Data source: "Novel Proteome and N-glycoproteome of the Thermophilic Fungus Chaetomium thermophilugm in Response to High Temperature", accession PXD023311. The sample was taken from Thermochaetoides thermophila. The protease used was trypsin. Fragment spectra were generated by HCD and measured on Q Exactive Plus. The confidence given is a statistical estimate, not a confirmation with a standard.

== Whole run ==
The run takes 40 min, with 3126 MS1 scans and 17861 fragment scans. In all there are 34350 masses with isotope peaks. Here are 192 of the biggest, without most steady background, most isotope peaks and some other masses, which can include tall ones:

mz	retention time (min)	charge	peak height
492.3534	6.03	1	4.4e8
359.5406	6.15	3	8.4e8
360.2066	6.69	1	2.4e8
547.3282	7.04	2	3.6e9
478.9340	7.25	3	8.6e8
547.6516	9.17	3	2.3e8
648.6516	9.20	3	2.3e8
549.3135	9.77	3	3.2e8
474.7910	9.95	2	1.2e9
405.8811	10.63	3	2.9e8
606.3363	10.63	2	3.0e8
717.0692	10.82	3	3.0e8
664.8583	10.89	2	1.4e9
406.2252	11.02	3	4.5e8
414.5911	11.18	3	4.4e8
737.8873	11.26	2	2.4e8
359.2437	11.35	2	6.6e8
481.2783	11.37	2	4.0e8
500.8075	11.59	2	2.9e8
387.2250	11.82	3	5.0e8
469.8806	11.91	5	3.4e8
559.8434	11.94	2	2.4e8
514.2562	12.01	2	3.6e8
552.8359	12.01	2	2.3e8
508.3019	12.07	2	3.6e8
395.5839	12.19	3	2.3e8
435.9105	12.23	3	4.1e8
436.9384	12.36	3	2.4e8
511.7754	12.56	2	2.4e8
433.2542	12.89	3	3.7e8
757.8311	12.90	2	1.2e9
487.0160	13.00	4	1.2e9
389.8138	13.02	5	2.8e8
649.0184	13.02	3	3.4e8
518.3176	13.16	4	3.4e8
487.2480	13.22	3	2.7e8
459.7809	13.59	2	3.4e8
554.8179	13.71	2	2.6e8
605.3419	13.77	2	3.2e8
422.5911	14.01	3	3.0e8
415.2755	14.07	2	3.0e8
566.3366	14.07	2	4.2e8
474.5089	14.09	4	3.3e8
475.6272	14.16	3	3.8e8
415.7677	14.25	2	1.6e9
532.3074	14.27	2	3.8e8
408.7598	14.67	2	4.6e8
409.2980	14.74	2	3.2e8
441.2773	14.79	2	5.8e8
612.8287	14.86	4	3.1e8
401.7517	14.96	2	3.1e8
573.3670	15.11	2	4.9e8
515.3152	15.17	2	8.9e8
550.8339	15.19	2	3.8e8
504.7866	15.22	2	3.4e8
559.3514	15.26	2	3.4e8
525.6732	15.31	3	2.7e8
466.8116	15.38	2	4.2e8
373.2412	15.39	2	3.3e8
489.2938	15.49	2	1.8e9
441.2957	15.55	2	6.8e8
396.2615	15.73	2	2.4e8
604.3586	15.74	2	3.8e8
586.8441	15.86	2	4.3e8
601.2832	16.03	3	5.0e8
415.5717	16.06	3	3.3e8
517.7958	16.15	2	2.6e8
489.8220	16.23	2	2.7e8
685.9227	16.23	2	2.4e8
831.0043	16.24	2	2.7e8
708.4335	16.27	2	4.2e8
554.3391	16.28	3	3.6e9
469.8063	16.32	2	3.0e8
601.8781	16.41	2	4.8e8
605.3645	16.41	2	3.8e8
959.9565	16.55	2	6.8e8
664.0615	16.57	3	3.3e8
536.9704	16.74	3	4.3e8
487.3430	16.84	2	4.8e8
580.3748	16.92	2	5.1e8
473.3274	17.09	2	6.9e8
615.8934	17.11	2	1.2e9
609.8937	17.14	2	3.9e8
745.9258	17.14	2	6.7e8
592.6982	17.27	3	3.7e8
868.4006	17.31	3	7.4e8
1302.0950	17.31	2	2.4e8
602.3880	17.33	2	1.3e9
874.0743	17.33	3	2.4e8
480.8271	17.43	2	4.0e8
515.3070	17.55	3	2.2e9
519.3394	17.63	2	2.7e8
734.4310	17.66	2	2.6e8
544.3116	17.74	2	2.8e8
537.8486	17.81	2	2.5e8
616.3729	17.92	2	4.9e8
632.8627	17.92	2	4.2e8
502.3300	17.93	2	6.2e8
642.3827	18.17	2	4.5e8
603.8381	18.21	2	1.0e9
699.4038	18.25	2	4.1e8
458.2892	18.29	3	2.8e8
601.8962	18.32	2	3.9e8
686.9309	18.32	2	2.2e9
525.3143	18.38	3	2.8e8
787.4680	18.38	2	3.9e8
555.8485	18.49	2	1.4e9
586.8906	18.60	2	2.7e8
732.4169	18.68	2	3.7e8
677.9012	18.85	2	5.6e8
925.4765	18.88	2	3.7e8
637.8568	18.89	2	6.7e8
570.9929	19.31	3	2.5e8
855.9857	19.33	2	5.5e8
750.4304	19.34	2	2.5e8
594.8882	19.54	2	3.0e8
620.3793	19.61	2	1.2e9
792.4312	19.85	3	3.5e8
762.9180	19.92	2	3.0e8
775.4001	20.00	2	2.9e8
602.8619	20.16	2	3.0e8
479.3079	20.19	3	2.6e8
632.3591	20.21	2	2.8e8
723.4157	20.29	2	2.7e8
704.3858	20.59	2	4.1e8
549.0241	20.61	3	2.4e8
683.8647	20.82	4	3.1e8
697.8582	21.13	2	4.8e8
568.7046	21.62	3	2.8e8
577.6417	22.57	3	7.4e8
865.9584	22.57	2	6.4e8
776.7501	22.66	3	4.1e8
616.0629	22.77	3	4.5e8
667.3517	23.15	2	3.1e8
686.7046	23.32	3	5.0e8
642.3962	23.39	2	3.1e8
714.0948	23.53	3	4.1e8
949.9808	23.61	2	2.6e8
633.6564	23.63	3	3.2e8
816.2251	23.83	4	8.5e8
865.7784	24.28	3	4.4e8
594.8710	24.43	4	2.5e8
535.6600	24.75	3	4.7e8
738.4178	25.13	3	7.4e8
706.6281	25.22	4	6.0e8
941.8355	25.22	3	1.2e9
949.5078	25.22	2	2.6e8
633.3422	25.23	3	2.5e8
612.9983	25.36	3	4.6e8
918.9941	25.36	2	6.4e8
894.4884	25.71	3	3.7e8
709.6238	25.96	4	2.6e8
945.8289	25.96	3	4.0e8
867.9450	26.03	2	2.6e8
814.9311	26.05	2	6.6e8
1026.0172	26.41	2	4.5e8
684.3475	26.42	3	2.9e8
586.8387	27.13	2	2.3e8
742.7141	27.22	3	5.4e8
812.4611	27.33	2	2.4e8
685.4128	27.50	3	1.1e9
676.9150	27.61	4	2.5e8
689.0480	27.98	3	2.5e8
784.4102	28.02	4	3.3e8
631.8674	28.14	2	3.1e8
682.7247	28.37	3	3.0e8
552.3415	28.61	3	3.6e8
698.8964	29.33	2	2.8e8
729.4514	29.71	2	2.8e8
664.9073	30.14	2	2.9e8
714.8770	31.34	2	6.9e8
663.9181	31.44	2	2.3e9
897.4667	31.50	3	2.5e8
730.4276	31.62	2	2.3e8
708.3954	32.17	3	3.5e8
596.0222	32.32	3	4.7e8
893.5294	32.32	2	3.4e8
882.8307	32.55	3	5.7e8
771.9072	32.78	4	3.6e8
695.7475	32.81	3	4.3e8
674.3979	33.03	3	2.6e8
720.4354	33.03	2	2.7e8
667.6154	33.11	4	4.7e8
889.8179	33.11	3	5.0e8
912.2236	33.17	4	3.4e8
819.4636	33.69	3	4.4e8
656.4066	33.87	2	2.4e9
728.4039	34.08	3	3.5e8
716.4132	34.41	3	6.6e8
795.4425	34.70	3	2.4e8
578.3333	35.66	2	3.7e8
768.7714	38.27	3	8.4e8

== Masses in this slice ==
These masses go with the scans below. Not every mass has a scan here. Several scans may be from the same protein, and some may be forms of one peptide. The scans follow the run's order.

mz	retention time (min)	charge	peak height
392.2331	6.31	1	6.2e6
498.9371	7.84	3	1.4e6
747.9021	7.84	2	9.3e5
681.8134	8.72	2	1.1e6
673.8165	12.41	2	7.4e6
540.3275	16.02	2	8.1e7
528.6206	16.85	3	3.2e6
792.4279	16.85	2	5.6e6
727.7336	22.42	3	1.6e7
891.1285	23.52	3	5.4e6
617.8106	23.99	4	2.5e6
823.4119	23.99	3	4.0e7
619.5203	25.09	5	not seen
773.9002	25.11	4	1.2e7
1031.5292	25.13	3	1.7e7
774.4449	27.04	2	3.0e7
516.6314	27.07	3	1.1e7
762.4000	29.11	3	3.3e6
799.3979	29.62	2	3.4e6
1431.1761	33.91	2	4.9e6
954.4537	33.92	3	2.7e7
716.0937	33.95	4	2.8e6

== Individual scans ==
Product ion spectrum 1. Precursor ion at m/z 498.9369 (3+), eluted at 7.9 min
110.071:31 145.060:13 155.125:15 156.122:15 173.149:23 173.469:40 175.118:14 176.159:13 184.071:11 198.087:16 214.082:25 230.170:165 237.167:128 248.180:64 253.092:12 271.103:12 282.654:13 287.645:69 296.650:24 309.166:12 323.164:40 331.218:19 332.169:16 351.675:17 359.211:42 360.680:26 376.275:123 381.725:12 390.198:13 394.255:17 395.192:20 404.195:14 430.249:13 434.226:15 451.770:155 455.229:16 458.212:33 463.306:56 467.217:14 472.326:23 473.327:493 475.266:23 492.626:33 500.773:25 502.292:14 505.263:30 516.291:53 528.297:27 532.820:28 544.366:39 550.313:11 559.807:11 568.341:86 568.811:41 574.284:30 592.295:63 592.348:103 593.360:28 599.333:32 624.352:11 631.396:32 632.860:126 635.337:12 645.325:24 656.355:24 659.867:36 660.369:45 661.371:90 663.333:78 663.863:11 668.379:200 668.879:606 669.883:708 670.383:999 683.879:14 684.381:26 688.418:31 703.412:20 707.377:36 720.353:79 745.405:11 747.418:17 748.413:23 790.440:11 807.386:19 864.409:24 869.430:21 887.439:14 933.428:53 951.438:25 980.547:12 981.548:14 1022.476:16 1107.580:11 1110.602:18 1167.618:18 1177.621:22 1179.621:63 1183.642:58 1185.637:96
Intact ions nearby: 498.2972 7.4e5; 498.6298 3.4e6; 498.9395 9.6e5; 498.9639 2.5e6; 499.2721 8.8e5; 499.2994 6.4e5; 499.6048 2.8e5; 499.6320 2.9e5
Peptide call: [TMT6plex]-GM[Oxidation]ASAGSGSAPK[TMT6plex] (99%)
Source protein: Actin-related protein 2/3 complex subunit 5 (CTHT_0005540, G0RY60, Chaetomium thermophilum)
Identified fragments: 473.327 = y2; 230.170 = tag ion; 237.167 = y2++; 376.275 = y1; 720.353 = b6; 663.333 = b5; 592.295 = b4; 933.428 = b9-H2O; 544.366 = y3; 631.396 = y4; 599.333 = b5-CH4SO; 688.418 = y5; 505.263 = b3; 574.284 = b4-H2O; 528.297 = b4-CH4SO; 951.438 = b9; 864.409 = b8; 656.355 = b6-CH4SO; 645.325 = b5-H2O; 807.386 = b7; 1022.476 = b10; 434.226 = b2; 887.439 = b9-CH4SO; 635.337 = a5

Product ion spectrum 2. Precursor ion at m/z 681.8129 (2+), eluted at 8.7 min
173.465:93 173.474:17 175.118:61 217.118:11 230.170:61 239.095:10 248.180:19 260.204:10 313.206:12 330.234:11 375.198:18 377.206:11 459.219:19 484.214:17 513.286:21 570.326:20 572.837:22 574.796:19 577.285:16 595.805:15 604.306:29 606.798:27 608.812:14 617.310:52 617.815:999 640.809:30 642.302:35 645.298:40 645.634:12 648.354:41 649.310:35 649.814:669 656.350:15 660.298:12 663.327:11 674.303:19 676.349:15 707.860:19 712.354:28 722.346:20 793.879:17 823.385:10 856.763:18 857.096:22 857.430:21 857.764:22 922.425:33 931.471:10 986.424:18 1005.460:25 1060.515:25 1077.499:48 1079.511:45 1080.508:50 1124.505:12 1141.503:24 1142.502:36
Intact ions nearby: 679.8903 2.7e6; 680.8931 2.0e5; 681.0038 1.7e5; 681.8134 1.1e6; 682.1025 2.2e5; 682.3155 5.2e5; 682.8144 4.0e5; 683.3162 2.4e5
Peptide call: [TMT6plex]-M[Oxidation]AEYM[Oxidation]TAER (90%)
Source protein: Ribosomal protein L9 domain-containing protein (CTHT_0010280, G0S0J9, Chaetomium thermophilum)
Identified fragments: 649.814 = p-CH4SO++; 175.118 = y1; 230.170 = tag ion; 922.425 = y8-CH4SO; 513.286 = b3-CH4SO; 722.346 = b4-H2O; 459.219 = y4-NH3; 375.198 = y3; 986.424 = y8; 577.285 = b3; 676.349 = b4-CH4SO; 1124.505 = b8-CH4SO; 377.206 = b1; 823.385 = b5-CH4SO

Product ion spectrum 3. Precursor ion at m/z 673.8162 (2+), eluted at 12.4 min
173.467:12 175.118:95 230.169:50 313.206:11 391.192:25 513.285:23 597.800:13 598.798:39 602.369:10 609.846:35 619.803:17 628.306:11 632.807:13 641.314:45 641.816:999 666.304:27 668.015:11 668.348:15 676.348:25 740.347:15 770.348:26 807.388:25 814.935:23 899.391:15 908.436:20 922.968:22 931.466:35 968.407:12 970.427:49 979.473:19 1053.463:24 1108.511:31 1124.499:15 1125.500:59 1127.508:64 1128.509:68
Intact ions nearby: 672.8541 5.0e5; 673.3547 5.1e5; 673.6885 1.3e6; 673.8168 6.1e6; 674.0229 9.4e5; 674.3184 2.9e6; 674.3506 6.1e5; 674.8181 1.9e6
Peptide call: [TMT6plex]-M[Oxidation]AEYMTAER (90%)
Source protein: Ribosomal protein L9 domain-containing protein (CTHT_0010280, G0S0J9, Chaetomium thermophilum)
Identified fragments: 641.816 = p-CH4SO++; 175.118 = y1; 230.169 = tag ion; 970.427 = y8; 1108.511 = b8-CH4SO; 770.348 = y6; 807.388 = b5-CH4SO; 676.348 = b4-CH4SO; 513.285 = b3-CH4SO; 908.436 = b6-CH4SO; 979.473 = b7-CH4SO; 899.391 = y7; 740.347 = b4

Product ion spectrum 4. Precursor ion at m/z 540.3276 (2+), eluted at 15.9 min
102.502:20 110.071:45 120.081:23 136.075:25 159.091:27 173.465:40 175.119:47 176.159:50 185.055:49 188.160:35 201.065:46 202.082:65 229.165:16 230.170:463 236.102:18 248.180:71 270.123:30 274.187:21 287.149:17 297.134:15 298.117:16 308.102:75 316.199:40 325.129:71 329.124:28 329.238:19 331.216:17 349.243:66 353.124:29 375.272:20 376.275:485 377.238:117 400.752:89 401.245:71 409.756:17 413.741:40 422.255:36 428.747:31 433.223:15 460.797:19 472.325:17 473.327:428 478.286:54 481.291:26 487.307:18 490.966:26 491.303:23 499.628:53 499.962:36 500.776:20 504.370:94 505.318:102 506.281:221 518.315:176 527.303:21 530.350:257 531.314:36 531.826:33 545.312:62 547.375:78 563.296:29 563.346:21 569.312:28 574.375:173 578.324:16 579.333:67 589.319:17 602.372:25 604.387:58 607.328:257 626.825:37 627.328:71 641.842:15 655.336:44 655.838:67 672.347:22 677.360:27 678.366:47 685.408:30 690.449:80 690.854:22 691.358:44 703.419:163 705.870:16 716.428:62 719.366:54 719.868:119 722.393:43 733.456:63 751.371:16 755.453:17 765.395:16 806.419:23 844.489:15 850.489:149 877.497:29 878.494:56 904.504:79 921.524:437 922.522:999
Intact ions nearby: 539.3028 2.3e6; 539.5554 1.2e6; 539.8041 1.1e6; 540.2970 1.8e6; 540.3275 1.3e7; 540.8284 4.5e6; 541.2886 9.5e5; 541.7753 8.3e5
Peptide call: none found

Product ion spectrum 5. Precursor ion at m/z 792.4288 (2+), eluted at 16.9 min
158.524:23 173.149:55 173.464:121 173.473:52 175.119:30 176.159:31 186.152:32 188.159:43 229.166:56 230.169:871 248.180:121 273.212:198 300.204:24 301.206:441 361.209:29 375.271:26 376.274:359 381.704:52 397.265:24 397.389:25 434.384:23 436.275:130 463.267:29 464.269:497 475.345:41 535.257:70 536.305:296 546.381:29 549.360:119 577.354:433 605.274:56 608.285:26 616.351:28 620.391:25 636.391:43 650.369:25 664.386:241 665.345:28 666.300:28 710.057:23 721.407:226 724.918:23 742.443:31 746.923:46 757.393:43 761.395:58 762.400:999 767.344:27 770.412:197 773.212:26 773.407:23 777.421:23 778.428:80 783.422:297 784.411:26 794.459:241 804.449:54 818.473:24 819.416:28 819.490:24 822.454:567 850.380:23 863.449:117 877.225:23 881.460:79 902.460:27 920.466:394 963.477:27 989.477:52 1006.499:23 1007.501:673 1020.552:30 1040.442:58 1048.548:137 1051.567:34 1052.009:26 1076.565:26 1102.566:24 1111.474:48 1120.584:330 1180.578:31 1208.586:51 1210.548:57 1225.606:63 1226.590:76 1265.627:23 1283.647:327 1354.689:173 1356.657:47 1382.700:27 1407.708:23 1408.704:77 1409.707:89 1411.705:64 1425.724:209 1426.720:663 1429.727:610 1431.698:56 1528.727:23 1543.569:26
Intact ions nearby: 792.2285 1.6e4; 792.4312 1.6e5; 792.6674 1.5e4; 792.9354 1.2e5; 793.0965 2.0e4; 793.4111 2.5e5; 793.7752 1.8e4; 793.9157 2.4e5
Peptide call: [TMT6plex]-AYLSGTPEC[Carbamidomethyl]K[TMT6plex] (99%)
Source protein: AP-1 complex subunit mu-1-like protein (CTHT_0050570, G0SD26, Chaetomium thermophilum)
Identified fragments: 762.400 = y4; 230.169 = tag ion; 1007.501 = y7; 822.454 = b6; 464.269 = b2; 301.206 = b1; 577.354 = b3; 920.466 = y6; 376.274 = y1; 1120.584 = y8; 1283.647 = y9; 783.422 = p-H2O++; 536.305 = y2; 664.386 = b4; 794.459 = a6; 721.407 = b5; 273.212 = a1; 1048.548 = b8; 436.275 = a2; 549.360 = a3; 863.449 = y5; 804.449 = b6-H2O; 1208.586 = b9; 636.391 = a4; 1180.578 = a9; 1020.552 = a8; 665.345 = y3; 902.460 = y6-H2O; 1102.566 = y8-H2O; 1265.627 = y9-H2O

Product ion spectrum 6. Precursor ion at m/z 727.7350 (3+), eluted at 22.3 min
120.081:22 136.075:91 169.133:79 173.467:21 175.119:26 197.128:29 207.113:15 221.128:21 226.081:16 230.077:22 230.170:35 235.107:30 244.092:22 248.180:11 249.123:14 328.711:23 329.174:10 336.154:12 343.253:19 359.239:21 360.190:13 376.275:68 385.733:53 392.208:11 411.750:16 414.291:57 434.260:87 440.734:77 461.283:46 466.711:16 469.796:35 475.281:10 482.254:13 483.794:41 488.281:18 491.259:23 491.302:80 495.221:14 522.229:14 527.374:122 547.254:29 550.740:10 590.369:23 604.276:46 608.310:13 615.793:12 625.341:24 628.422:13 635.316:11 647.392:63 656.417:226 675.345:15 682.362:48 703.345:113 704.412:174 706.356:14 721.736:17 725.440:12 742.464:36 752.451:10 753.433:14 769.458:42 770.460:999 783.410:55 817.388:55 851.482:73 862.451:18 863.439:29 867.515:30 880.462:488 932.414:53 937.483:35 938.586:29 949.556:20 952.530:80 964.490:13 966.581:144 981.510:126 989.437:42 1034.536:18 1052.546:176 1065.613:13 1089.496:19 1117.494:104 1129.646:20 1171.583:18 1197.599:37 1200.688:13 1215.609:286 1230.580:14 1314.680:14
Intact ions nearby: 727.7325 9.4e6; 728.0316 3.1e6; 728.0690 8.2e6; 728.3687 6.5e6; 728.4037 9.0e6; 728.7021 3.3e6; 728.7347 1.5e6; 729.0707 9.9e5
Peptide call: [TMT6plex]-LALENPVYATPTGHELAR (99%)
Source protein: Actin-related protein 2/3 complex subunit 5 (CTHT_0005540, G0RY60, Chaetomium thermophilum)
Identified fragments: 770.460 = b5; 880.462 = y8; 1215.609 = y11; 656.417 = b4; 1052.546 = y10; 966.581 = b7; 981.510 = y9; 527.374 = b3; 136.075 = immonium Y; 169.133 = int. PV-CO; 440.734 = y8++; 414.291 = b2; 783.410 = y7; 682.362 = y6; 1197.599 = y11-H2O; 742.464 = a5; 230.170 = tag ion; 235.107 = int. YA; 867.515 = b6; 938.586 = a7; 863.439 = y8-NH3; 197.128 = int. PV; 175.119 = y1; 625.341 = y5; 491.259 = y9++; 244.092 = int. EN; 359.239 = y3; 1129.646 = b8; 949.556 = b7-NH3; 343.253 = b1; 862.451 = y8-H2O; 488.281 = y4; 1034.536 = y10-H2O; 721.736 = p-H2O+++; 226.081 = int. EN-H2O; 207.113 = int. YA-CO; 522.229 = int. PTGHE; 1314.680 = y12; 753.433 = b5-NH3; 360.190 = int. PVY; 482.254 = y9-H2O++; 608.310 = y11++; 628.422 = a4; 1200.688 = b9; 964.490 = y9-NH3; 336.154 = int. YAT; 392.208 = y7++; 635.316 = int. PTGHEL; 752.451 = b5-H2O
Looks chimeric with: [TMT6plex]-DSDGVNDGQITFGGVDK[TMT6plex], 3+, precursor 728.04. Ions: 376.275 = y1; 491.302 = y2; 547.254 = b3; 590.369 = y3; 604.276 = b4; 647.392 = y4; 703.345 = b5; 704.412 = y5; 817.388 = b6; 851.482 = y6; 932.414 = b7; 952.530 = y7; 989.437 = b8; 1065.613 = y8; 1117.494 = b9; 1230.580 = b10

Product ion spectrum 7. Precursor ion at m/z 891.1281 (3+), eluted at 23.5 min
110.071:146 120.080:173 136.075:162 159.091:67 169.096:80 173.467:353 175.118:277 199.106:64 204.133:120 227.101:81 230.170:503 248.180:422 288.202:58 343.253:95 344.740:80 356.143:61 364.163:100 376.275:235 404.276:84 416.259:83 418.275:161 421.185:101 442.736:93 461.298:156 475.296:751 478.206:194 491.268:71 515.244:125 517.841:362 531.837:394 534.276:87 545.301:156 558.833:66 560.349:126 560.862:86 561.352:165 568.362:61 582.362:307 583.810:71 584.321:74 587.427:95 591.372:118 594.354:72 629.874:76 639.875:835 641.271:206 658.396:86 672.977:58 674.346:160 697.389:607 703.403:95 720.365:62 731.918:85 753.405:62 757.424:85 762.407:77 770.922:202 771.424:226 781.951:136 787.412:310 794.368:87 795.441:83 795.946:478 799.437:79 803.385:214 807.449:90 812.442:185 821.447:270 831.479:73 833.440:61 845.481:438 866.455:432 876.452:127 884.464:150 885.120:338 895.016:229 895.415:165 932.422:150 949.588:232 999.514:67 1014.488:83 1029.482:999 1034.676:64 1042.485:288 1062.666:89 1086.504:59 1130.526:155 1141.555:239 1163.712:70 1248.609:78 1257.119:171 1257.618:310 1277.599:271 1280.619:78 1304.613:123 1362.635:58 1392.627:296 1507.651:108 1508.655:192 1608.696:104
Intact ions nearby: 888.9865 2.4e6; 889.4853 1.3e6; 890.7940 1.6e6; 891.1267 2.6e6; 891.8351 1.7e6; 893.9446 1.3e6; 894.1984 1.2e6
Peptide call: [TMT6plex]-K[TMT6plex]TFNITN[Deamidated]DFTPEEEEQIR as its M+1 isotope (90%)
Source protein: E3 ubiquitin ligase complex SCF subunit (CTHT_0027110, G0S6W5, Chaetomium thermophilum)
Identified fragments: 1029.482 = y8; 639.875 = b7++; 475.296 = b4++; 697.389 = b8++; 230.170 = tag ion; 531.837 = b5++; 885.120 = p-NH3+++; 582.362 = b6++; 1392.627 = y11; 1042.485 = y17++; 175.118 = y1; 1277.599 = y10; 821.447 = b10++; 949.588 = b4; 771.424 = b9++ isotope; 803.385 = y6; 770.922 = b9++; 1508.655 = y12 isotope; 812.442 = b10-H2O++; 120.080 = immonium F; 418.275 = b3++; 674.346 = y5; 545.301 = y4; 1130.526 = y9; 932.422 = y7; 515.244 = y8++; 1507.651 = y12; 1608.696 = y13; 587.427 = b1; 1062.666 = b5; 416.259 = y3; 227.101 = int. PE; 344.740 = b2++; 762.407 = b9-NH3++; 1163.712 = b6; 1034.676 = a5; 199.106 = int. TP; 356.143 = int. PEE; 288.202 = y2

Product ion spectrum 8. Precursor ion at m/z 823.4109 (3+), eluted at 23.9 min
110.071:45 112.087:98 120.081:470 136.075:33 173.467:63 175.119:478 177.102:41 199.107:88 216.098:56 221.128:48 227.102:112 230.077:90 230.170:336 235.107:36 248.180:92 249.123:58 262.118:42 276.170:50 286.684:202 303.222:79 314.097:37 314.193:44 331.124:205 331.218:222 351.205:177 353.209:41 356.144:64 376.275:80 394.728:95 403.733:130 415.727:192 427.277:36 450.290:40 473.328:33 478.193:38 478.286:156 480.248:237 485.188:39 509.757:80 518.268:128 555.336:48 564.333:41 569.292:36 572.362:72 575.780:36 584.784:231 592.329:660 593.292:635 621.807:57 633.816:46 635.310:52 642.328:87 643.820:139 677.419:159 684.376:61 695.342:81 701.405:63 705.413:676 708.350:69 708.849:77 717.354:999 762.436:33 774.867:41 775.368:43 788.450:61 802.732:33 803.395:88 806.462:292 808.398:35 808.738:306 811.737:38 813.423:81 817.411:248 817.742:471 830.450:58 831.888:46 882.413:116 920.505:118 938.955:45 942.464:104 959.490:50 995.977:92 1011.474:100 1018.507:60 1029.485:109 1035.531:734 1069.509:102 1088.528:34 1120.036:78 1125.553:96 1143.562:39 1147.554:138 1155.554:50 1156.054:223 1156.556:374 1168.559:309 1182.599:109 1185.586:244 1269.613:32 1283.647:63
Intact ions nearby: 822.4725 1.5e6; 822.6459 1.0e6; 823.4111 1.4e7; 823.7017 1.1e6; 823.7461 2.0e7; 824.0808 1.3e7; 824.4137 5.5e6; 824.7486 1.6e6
Peptide call: [TMT6plex]-TFNITNDFTPEEEEQIRR (99%)
Source protein: E3 ubiquitin ligase complex SCF subunit (CTHT_0027110, G0S6W5, Chaetomium thermophilum)
Identified fragments: 717.354 = y11++; 1035.531 = b7; 705.413 = b4; 592.329 = b3; 593.292 = y9++; 175.119 = y1; 817.742 = p-NH3+++; 120.081 = immonium F; 230.170 = tag ion; 1168.559 = y9-NH3; 806.462 = b5; 817.411 = p-H2O+++; 1185.586 = y9; 480.248 = y7++; 584.784 = y9-NH3++; 331.218 = b1; 331.124 = int. TND; 286.684 = y4++; 415.727 = y6++; 351.205 = y5++; 677.419 = a4; 478.286 = b2; 643.820 = y10++; 1147.554 = b17++; 920.505 = b6; 882.413 = y14++; 227.102 = int. PE; 1182.599 = b8; 942.464 = y7-NH3; 1069.509 = y17++; 112.087 = immonium R-NH3; 995.977 = y16++; 230.077 = int. ND; 199.107 = int. TP; 813.423 = y6-NH3; 303.222 = a1; 708.849 = y11-H2O++ isotope; 572.362 = y4; 708.350 = y11-H2O++; 356.144 = int. PEE; 701.405 = y5; 1283.647 = b9; 788.450 = b5-H2O; 684.376 = y5-NH3; 1018.507 = b7-NH3; 830.450 = y6; 249.123 = int. FT; 216.098 = int. TN; 635.310 = y10-NH3++; 959.490 = y7; 555.336 = y4-NH3; 221.128 = int. FT-CO; 831.888 = y13++; 938.955 = y15++; 314.193 = y2-NH3; 775.368 = y12++ isotope; 262.118 = int. FN; 774.867 = y12++; 564.333 = a3; 450.290 = a2; 485.188 = int. PEEE; 478.193 = int. TNDF; 427.277 = y3-NH3; 1088.528 = y8; 1269.613 = y10-NH3

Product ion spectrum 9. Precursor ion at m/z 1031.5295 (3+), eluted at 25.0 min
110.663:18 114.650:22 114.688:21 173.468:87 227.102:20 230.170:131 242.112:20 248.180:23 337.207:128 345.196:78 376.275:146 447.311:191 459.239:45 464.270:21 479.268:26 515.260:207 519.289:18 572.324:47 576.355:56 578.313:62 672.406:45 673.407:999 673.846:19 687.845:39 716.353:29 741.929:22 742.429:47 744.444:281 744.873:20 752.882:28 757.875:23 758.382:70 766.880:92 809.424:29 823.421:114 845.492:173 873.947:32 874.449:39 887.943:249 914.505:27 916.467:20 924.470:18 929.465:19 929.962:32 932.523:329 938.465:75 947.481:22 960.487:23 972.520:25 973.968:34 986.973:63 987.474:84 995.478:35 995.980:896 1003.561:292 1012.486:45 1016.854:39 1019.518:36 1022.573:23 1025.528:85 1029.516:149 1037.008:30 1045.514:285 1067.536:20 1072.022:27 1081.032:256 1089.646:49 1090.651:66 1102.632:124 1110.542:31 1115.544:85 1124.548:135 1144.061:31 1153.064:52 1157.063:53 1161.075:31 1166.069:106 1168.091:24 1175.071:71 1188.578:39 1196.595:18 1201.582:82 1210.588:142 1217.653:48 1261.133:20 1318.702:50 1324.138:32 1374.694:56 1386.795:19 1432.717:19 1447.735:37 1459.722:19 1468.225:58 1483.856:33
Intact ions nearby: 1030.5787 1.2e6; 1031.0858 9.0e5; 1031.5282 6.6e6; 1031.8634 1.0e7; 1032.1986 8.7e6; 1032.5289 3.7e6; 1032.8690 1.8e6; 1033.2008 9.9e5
Peptide call: [TMT6plex]-DNIGERDPTFGTLETDVASTAPEAK[TMT6plex] (99%)
Source protein: Ribosomal protein L9 domain-containing protein (CTHT_0010280, G0S0J9, Chaetomium thermophilum)
Identified fragments: 673.407 = y4; 995.980 = b16++; 932.523 = y7; 1003.561 = y8; 1045.514 = b17++; 744.444 = y5; 1081.032 = b18++; 887.943 = b14++; 515.260 = b7++; 447.311 = y2; 845.492 = y6; 1029.516 = b7; 376.275 = y1; 1210.588 = b21++; 1124.548 = b19++; 230.170 = tag ion; 337.207 = y4++; 1102.632 = y9; 823.421 = b13++; 1166.069 = b20-H2O++; 766.880 = b12++; 1025.528 = p-H2O+++; 1115.544 = b19-H2O++; 987.474 = b16-NH3++; 1201.582 = b21-H2O++; 345.196 = b1; 938.465 = b15++; 1175.071 = b20++; 758.382 = b5; 986.973 = b16-H2O++; 1374.694 = b10; 576.355 = y3; 1318.702 = y11; 1217.653 = y10; 572.324 = b3; 459.239 = b2; 1012.486 = b7-NH3; 687.845 = b10++; 1447.735 = y12; 929.962 = b15-H2O++ isotope; 1037.008 = b17-NH3++; 716.353 = b11++; 1072.022 = b18-H2O++; 1168.091 = y20++; 757.875 = b12-H2O++; 227.102 = int. PE; 1261.133 = y22++; 929.465 = b15-H2O++

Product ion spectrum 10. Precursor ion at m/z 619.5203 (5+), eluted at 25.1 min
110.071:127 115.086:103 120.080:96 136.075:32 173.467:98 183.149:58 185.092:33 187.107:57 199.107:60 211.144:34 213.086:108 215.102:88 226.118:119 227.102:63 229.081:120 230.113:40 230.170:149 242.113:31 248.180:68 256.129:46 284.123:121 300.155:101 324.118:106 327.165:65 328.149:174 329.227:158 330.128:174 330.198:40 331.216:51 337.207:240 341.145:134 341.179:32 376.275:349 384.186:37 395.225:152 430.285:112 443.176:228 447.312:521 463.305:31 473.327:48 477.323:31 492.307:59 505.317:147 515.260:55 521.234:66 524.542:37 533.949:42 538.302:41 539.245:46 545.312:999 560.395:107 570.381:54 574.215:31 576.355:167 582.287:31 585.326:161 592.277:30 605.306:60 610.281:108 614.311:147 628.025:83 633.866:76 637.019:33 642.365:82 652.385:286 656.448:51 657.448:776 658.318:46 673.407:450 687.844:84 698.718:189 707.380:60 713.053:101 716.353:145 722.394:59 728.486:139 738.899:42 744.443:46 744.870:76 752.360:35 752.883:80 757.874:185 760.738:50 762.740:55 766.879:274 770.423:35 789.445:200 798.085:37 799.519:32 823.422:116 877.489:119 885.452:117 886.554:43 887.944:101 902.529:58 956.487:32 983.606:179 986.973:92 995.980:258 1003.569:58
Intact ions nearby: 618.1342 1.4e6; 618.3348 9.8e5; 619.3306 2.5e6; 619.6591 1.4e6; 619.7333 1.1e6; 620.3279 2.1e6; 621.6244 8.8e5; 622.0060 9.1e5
Peptide call: [TMT6plex]-DNIGERDPTFGTLETDVASTAPEAK[TMT6plex] as its M+1 isotope (99%)
Source protein: Ribosomal protein L9 domain-containing protein (CTHT_0010280, G0S0J9, Chaetomium thermophilum)
Identified fragments: 447.312 = y2; 673.407 = y4; 376.275 = y1; 766.879 = b12++; 995.980 = b16++; 337.207 = y4++; 757.874 = b12-H2O++; 576.355 = y3; 230.170 = tag ion; 614.311 = b9++; 716.353 = b11++; 823.422 = b13++; 430.285 = y2-NH3; 887.944 = b14++; 300.155 = int. IGE; 120.080 = immonium F; 986.973 = b16-H2O++; 687.844 = b10++; 605.306 = b9-H2O++; 1003.569 = y8; 515.260 = b7++; 744.443 = y5

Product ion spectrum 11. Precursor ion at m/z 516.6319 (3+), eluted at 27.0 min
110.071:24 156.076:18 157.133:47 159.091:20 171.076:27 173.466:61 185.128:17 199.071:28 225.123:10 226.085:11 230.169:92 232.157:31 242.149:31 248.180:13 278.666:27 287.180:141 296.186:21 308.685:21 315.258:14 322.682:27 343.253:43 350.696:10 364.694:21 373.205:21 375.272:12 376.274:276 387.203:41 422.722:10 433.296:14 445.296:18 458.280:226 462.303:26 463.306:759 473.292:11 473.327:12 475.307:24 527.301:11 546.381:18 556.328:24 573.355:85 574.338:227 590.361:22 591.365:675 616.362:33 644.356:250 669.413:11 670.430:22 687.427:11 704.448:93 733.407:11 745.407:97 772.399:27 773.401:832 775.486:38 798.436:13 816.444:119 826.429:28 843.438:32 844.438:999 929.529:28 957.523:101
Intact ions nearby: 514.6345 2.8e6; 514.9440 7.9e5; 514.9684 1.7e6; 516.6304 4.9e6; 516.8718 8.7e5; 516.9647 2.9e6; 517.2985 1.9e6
Peptide call: [TMT6plex]-LDWEAIQSK[TMT6plex] (99%)
Source protein: 1,3-beta-glucanosyltransferase (CTHT_0015980, G0S249, Chaetomium thermophilum)
Identified fragments: 844.438 = b5; 773.401 = b4; 463.306 = y2; 591.365 = y3; 376.274 = y1; 644.356 = b3; 574.338 = y3-NH3; 458.280 = b2; 287.180 = y3-H2O++; 816.444 = a5; 957.523 = b6; 745.407 = a4; 704.448 = y4; 230.169 = tag ion; 573.355 = y3-H2O; 157.133 = int. AI-CO; 343.253 = b1; 775.486 = y5; 616.362 = a3; 232.157 = y2++; 242.149 = int. IQ; 826.429 = b5-H2O; 929.529 = a6; 296.186 = y3++; 159.091 = immonium W; 445.296 = y2-H2O; 185.128 = int. AI; 315.258 = a1; 687.427 = y4-NH3

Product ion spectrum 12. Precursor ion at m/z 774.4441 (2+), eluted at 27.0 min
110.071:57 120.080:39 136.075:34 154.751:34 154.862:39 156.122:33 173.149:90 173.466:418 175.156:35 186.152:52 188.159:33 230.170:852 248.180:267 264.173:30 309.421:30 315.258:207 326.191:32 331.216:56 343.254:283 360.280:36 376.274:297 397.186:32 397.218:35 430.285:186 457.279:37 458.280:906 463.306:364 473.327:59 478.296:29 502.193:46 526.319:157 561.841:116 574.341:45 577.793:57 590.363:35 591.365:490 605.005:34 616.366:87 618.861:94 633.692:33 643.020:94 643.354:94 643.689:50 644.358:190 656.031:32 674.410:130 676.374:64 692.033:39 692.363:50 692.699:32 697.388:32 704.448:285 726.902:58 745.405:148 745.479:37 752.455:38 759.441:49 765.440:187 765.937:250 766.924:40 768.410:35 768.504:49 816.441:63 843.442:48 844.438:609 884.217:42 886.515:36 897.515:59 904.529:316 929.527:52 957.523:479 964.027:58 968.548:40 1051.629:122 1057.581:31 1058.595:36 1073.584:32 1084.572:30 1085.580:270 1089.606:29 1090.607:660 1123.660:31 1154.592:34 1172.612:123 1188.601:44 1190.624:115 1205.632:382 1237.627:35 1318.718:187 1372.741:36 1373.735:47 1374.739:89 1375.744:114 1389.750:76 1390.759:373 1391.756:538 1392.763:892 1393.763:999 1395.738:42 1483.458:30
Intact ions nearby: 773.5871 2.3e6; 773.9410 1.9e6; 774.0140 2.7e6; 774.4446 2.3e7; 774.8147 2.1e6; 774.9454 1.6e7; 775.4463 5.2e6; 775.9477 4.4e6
Same neutral mass as scan 11, in a different charge state and at about the same time. Recurring here: scan 11's b2, b3, b5, b6, y1, y2, y3 and y4.
Peptide call: [TMT6plex]-LDWEAIQSK[TMT6plex] (99%)
Source protein: 1,3-beta-glucanosyltransferase (CTHT_0015980, G0S249, Chaetomium thermophilum)
Identified fragments: 458.280 = b2; 230.170 = tag ion; 1090.607 = y7; 844.438 = b5; 591.365 = y3; 957.523 = b6; 1205.632 = y8; 463.306 = y2; 904.529 = y6; 376.274 = y1; 704.448 = y4; 343.254 = b1; 1085.580 = b7; 765.937 = p-NH3++; 315.258 = a1; 644.358 = b3; 765.440 = p-H2O++; 430.285 = a2; 1172.612 = b8; 616.366 = a3; 816.441 = a5; 929.527 = a6; 502.193 = int. DWEA; 574.341 = y3-NH3; 1188.601 = y8-NH3; 886.515 = y6-H2O; 1154.592 = b8-H2O; 1073.584 = y7-NH3; 1057.581 = a7

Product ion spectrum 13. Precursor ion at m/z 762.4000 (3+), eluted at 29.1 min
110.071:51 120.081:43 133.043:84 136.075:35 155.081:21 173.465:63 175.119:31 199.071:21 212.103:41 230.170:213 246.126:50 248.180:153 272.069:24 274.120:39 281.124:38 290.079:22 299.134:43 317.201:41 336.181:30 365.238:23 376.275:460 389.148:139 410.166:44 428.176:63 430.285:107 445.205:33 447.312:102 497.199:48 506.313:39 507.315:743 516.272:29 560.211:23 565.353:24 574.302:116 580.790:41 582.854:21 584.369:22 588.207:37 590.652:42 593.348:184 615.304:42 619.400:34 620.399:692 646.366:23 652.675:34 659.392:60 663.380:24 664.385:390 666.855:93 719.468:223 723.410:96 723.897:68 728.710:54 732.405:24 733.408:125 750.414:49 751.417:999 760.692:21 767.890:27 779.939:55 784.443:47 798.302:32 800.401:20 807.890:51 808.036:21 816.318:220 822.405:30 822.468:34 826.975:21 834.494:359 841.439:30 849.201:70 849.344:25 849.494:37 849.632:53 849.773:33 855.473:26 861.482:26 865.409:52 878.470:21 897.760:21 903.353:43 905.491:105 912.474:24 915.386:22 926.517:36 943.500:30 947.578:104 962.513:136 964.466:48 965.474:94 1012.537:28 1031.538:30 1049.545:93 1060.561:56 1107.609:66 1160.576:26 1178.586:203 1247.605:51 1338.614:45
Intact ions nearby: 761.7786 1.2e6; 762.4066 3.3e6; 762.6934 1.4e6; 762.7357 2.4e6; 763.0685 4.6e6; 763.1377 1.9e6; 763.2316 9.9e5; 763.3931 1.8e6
Peptide call: [TMT6plex]-SIYASPGGSEC[Carbamidomethyl]LDVLMK[TMT6plex] (99%)
Source protein: Actin-related protein 2/3 complex subunit 5 (CTHT_0005540, G0RY60, Chaetomium thermophilum)
Identified fragments: 751.417 = b5; 507.315 = y2; 620.399 = y3; 376.275 = y1; 664.385 = b4; 834.494 = y5; 719.468 = y4; 230.170 = tag ion; 1178.586 = b10; 593.348 = b3; 389.148 = int. C[Carbamidomethyl]LD; 962.513 = b8; 733.408 = b5-H2O; 430.285 = b2; 905.491 = b7; 947.578 = y6; 1049.545 = b9; 133.043 = immonium C(cam); 1107.609 = y7; 428.176 = int. PGGSE; 246.126 = int. C[Carbamidomethyl]L-CO; 1338.614 = b11; 299.134 = int. SPGG; 212.103 = int. PGG; 317.201 = b1; 274.120 = int. C[Carbamidomethyl]L; 588.207 = int. PGGSEC[Carbamidomethyl]; 136.075 = immonium Y; 1031.538 = b9-H2O; 767.890 = y12++; 1160.576 = b10-H2O; 565.353 = a3; 272.069 = int. EC[Carbamidomethyl]-H2O; 290.079 = int. EC[Carbamidomethyl]; 155.081 = int. PG

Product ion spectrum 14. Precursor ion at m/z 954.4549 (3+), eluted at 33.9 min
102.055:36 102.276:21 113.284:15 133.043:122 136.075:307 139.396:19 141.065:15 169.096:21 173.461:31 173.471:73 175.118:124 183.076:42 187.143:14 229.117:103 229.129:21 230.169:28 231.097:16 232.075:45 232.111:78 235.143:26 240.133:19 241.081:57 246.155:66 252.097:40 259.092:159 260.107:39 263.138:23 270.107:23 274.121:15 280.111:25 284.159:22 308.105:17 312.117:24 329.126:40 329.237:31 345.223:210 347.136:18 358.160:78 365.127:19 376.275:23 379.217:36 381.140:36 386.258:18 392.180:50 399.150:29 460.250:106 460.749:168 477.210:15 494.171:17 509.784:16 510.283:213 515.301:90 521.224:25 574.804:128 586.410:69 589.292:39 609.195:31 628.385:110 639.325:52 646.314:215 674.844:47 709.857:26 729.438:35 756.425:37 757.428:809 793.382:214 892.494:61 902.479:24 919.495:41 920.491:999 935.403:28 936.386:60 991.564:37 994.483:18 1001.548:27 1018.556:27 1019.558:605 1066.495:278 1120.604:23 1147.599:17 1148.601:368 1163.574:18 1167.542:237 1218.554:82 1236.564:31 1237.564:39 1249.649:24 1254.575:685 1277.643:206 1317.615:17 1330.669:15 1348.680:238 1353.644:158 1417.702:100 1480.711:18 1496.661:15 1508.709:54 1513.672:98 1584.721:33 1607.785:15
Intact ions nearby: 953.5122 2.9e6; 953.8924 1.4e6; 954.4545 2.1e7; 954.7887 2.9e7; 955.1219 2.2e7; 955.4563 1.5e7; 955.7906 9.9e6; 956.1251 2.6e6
Peptide call: [TMT6plex]-VGELEYVEEAC[Carbamidomethyl]VSTIC[Carbamidomethyl]FGEDVAR (99%)
Source protein: ATP phosphoribosyltransferase (CTHT_0031930, G0S4W7, Chaetomium thermophilum)
Identified fragments: 920.491 = b6; 757.428 = b5; 1254.575 = y11; 1019.558 = b7; 1148.601 = b8; 136.075 = immonium Y; 1066.495 = y9; 1348.680 = b10; 1167.542 = y10; 646.314 = y6; 793.382 = y7; 345.223 = y3; 1277.643 = b9; 259.092 = int. EE; 1353.644 = y12; 175.118 = y1; 133.043 = immonium C(cam); 628.385 = b4; 460.250 = y4; 229.117 = int. VE; 1513.672 = y13; 515.301 = b3; 358.160 = int. VEE; 232.111 = int. C[Carbamidomethyl]V-CO; 246.155 = y2; 892.494 = a6; 936.386 = y8-NH3; 241.081 = int. EE-H2O; 1508.709 = b11; 392.180 = int. EYV; 232.075 = int. AC[Carbamidomethyl]; 329.126 = int. C[Carbamidomethyl]VS-H2O; 260.107 = int. C[Carbamidomethyl]V; 589.292 = y5; 1237.564 = y11-H2O isotope; 991.564 = a7; 102.055 = immonium E; 1584.721 = y14; 1236.564 = y11-H2O; 329.237 = b1; 935.403 = y8-H2O; 230.169 = tag ion; 1001.548 = b7-H2O; 235.143 = int. YV-CO; 521.224 = int. EYVE; 280.111 = int. C[Carbamidomethyl]F-CO; 902.479 = b6-H2O; 1249.649 = a9; 1120.604 = a8; 263.138 = int. YV; 229.129 = y2-NH3; 365.127 = int. C[Carbamidomethyl]FG; 386.258 = b2; 1480.711 = a11; 347.136 = int. C[Carbamidomethyl]VS; 308.105 = int. C[Carbamidomethyl]F; 494.171 = int. C[Carbamidomethyl]FGE; 231.097 = int. EE-CO; 274.121 = int. IC[Carbamidomethyl]; 1607.785 = b12; 477.210 = y8++; 1330.669 = b10-H2O

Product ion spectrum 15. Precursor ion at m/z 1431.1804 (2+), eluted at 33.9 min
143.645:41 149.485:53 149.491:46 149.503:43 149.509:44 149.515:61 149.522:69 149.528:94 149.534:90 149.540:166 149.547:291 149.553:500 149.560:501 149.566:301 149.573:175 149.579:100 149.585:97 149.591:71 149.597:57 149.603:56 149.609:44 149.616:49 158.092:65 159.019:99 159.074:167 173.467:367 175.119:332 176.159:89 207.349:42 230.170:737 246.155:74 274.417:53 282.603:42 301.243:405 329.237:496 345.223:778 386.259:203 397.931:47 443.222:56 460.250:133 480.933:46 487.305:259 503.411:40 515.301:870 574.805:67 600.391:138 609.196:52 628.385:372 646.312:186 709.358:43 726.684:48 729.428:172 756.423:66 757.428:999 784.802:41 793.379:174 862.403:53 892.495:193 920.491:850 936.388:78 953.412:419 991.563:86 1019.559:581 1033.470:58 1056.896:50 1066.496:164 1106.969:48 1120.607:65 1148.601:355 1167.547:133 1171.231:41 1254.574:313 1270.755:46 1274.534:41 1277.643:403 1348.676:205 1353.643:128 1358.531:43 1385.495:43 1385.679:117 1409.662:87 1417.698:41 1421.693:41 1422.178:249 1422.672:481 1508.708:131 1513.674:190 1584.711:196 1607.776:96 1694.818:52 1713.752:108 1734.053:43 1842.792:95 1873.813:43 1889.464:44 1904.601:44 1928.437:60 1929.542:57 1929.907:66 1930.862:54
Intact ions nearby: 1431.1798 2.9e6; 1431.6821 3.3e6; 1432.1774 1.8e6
Same neutral mass as scan 14, in a different charge state and at about the same time. Recurring here: that scan's y6, y7, y9, y10, y11, y12, y13 and y14.
Peptide call: [TMT6plex]-VGELEYVEEAC[Carbamidomethyl]VSTIC[Carbamidomethyl]FGEDVAR (99%)
Source protein: ATP phosphoribosyltransferase (CTHT_0031930, G0S4W7, Chaetomium thermophilum)
Identified fragments: 757.428 = b5; 515.301 = b3; 920.491 = b6; 345.223 = y3; 230.170 = tag ion; 1019.559 = b7; 329.237 = b1; 1422.672 = p-NH3++; 953.412 = y8; 301.243 = a1; 1277.643 = b9; 628.385 = b4; 1148.601 = b8; 175.119 = y1; 1254.574 = y11; 487.305 = a3; 1422.178 = p-H2O++; 1348.676 = b10; 386.259 = b2; 1584.711 = y14; 892.495 = a6; 1513.674 = y13; 646.312 = y6; 793.379 = y7; 729.428 = a5; 1066.496 = y9; 600.391 = a4; 1167.547 = y10; 460.250 = y4; 1508.708 = b11; 1353.643 = y12; 1713.752 = y15; 1607.776 = b12; 1842.792 = y16; 991.563 = a7; 936.388 = y8-NH3; 246.155 = y2; 158.092 = y1-NH3; 1120.607 = a8; 443.222 = y4-NH3; 1694.818 = b13

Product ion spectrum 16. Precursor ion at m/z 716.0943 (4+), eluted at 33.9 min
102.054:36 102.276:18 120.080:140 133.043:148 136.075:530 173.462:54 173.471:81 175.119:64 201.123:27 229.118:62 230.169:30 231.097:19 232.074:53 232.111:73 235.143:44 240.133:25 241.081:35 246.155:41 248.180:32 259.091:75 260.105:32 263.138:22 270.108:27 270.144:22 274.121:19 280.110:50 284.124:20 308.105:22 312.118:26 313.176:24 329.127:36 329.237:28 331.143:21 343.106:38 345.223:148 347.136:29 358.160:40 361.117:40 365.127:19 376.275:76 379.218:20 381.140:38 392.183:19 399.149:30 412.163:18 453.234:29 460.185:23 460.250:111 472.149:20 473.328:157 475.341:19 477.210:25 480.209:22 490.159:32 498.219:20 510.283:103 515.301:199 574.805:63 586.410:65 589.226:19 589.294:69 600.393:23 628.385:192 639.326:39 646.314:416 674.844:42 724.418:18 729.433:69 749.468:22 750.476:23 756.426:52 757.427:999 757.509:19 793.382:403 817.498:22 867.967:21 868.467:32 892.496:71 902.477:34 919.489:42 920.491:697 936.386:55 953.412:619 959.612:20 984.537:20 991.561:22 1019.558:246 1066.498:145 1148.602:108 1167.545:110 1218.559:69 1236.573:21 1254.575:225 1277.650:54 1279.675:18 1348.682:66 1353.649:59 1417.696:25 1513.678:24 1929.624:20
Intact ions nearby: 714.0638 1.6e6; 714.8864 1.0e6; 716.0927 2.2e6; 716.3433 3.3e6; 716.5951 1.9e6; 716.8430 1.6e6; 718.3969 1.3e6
Same neutral mass as scan 15, at another charge and at about the same time. Shared peaks include scan 15's y6, y7, y8, y9, y10, y11, y12 and y13.
Peptide call: [TMT6plex]-VGELEYVEEAC[Carbamidomethyl]VSTIC[Carbamidomethyl]FGEDVAR (99%)
Source protein: ATP phosphoribosyltransferase (CTHT_0031930, G0S4W7, Chaetomium thermophilum)
Identified fragments: 757.427 = b5; 920.491 = b6; 953.412 = y8; 136.075 = immonium Y; 646.314 = y6; 793.382 = y7; 1019.558 = b7; 1254.575 = y11; 515.301 = b3; 628.385 = b4; 345.223 = y3; 133.043 = immonium C(cam); 1066.498 = y9; 120.080 = immonium F; 460.250 = y4; 1167.545 = y10; 1148.602 = b8; 259.091 = int. EE; 232.111 = int. C[Carbamidomethyl]V-CO; 892.496 = a6; 589.294 = y5; 729.433 = a5; 1348.682 = b10; 175.119 = y1; 229.118 = int. VE; 1353.649 = y12; 936.386 = y8-NH3; 1277.650 = b9; 232.074 = int. AC[Carbamidomethyl]; 280.110 = int. C[Carbamidomethyl]F-CO; 235.143 = int. YV-CO; 246.155 = y2; 358.160 = int. VEE; 361.117 = int. EAC[Carbamidomethyl]; 343.106 = int. EAC[Carbamidomethyl]-H2O; 329.127 = int. C[Carbamidomethyl]VS-H2O; 102.054 = immonium E; 241.081 = int. EE-H2O; 902.477 = b6-H2O; 260.105 = int. C[Carbamidomethyl]V; 490.159 = int. EEAC[Carbamidomethyl]; 230.169 = tag ion; 347.136 = int. C[Carbamidomethyl]VS; 329.237 = b1; 201.123 = int. VE-CO; 477.210 = y8++; 1513.678 = y13; 600.393 = a4; 460.185 = int. EAC[Carbamidomethyl]V; 991.561 = a7; 263.138 = int. YV; 308.105 = int. C[Carbamidomethyl]F; 331.143 = int. AC[Carbamidomethyl]V; 1236.573 = y11-H2O; 392.183 = int. EYV; 274.121 = int. IC[Carbamidomethyl]; 365.127 = int. C[Carbamidomethyl]FG; 231.097 = int. EE-CO

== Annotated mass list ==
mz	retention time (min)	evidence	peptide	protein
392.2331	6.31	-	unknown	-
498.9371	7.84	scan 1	[TMT6plex]-GM[Oxidation]ASAGSGSAPK[TMT6plex]	Actin-related protein 2/3 complex subunit 5 (G0RY60)
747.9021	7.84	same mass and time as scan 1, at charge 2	[TMT6plex]-GM[Oxidation]ASAGSGSAPK[TMT6plex]	Actin-related protein 2/3 complex subunit 5 (G0RY60)
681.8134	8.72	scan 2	[TMT6plex]-M[Oxidation]AEYM[Oxidation]TAER	Ribosomal protein L9 domain-containing protein (G0S0J9)
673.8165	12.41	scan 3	[TMT6plex]-M[Oxidation]AEYMTAER	Ribosomal protein L9 domain-containing protein (G0S0J9)
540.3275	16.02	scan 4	unknown	-
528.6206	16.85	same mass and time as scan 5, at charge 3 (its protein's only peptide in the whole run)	[TMT6plex]-AYLSGTPEC[Carbamidomethyl]K[TMT6plex]	AP-1 complex subunit mu-1-like protein (G0SD26) (rests on one peptide)
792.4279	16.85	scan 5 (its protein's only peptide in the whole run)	[TMT6plex]-AYLSGTPEC[Carbamidomethyl]K[TMT6plex]	AP-1 complex subunit mu-1-like protein (G0SD26) (rests on one peptide)
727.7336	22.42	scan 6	[TMT6plex]-LALENPVYATPTGHELAR	Actin-related protein 2/3 complex subunit 5 (G0RY60)
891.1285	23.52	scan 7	[TMT6plex]-K[TMT6plex]TFNITN[Deamidated]DFTPEEEEQIR as its M+1 isotope	E3 ubiquitin ligase complex SCF subunit (G0S6W5)
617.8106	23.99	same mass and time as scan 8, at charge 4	[TMT6plex]-TFNITNDFTPEEEEQIRR	E3 ubiquitin ligase complex SCF subunit (G0S6W5)
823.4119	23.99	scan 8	[TMT6plex]-TFNITNDFTPEEEEQIRR	E3 ubiquitin ligase complex SCF subunit (G0S6W5)
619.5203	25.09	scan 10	[TMT6plex]-DNIGERDPTFGTLETDVASTAPEAK[TMT6plex] as its M+1 isotope	Ribosomal protein L9 domain-containing protein (G0S0J9)
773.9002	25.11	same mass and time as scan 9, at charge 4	[TMT6plex]-DNIGERDPTFGTLETDVASTAPEAK[TMT6plex]	Ribosomal protein L9 domain-containing protein (G0S0J9)
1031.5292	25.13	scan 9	[TMT6plex]-DNIGERDPTFGTLETDVASTAPEAK[TMT6plex]	Ribosomal protein L9 domain-containing protein (G0S0J9)
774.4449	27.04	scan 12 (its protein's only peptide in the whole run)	[TMT6plex]-LDWEAIQSK[TMT6plex]	1,3-beta-glucanosyltransferase (G0S249) (rests on one peptide)
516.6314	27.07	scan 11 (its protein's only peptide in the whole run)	[TMT6plex]-LDWEAIQSK[TMT6plex]	1,3-beta-glucanosyltransferase (G0S249) (rests on one peptide)
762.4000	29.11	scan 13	[TMT6plex]-SIYASPGGSEC[Carbamidomethyl]LDVLMK[TMT6plex]	Actin-related protein 2/3 complex subunit 5 (G0RY60)
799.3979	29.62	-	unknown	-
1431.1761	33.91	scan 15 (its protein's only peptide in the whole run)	[TMT6plex]-VGELEYVEEAC[Carbamidomethyl]VSTIC[Carbamidomethyl]FGEDVAR	ATP phosphoribosyltransferase (G0S4W7) (rests on one peptide)
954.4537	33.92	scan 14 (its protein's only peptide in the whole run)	[TMT6plex]-VGELEYVEEAC[Carbamidomethyl]VSTIC[Carbamidomethyl]FGEDVAR	ATP phosphoribosyltransferase (G0S4W7) (rests on one peptide)
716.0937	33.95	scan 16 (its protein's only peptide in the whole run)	[TMT6plex]-VGELEYVEEAC[Carbamidomethyl]VSTIC[Carbamidomethyl]FGEDVAR	ATP phosphoribosyltransferase (G0S4W7) (rests on one peptide)

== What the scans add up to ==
- Scans 1, 6 and 13: 3 peptides of Actin-related protein 2/3 complex subunit 5 (CTHT_0005540, G0RY60, Chaetomium thermophilum). These scans cover residues 72-89, 114-130 and 135-146 of its 206 residues.
- Scans 2, 3, 9 and 10: 2 peptides of Ribosomal protein L9 domain-containing protein (CTHT_0010280, G0S0J9, Chaetomium thermophilum). These scans cover residues 90-98 and 107-131 of its 303 residues.
- Scans 7 and 8: 2 peptides of E3 ubiquitin ligase complex SCF subunit (CTHT_0027110, G0S6W5, Chaetomium thermophilum). These scans cover residues 142-160 of its 168 residues.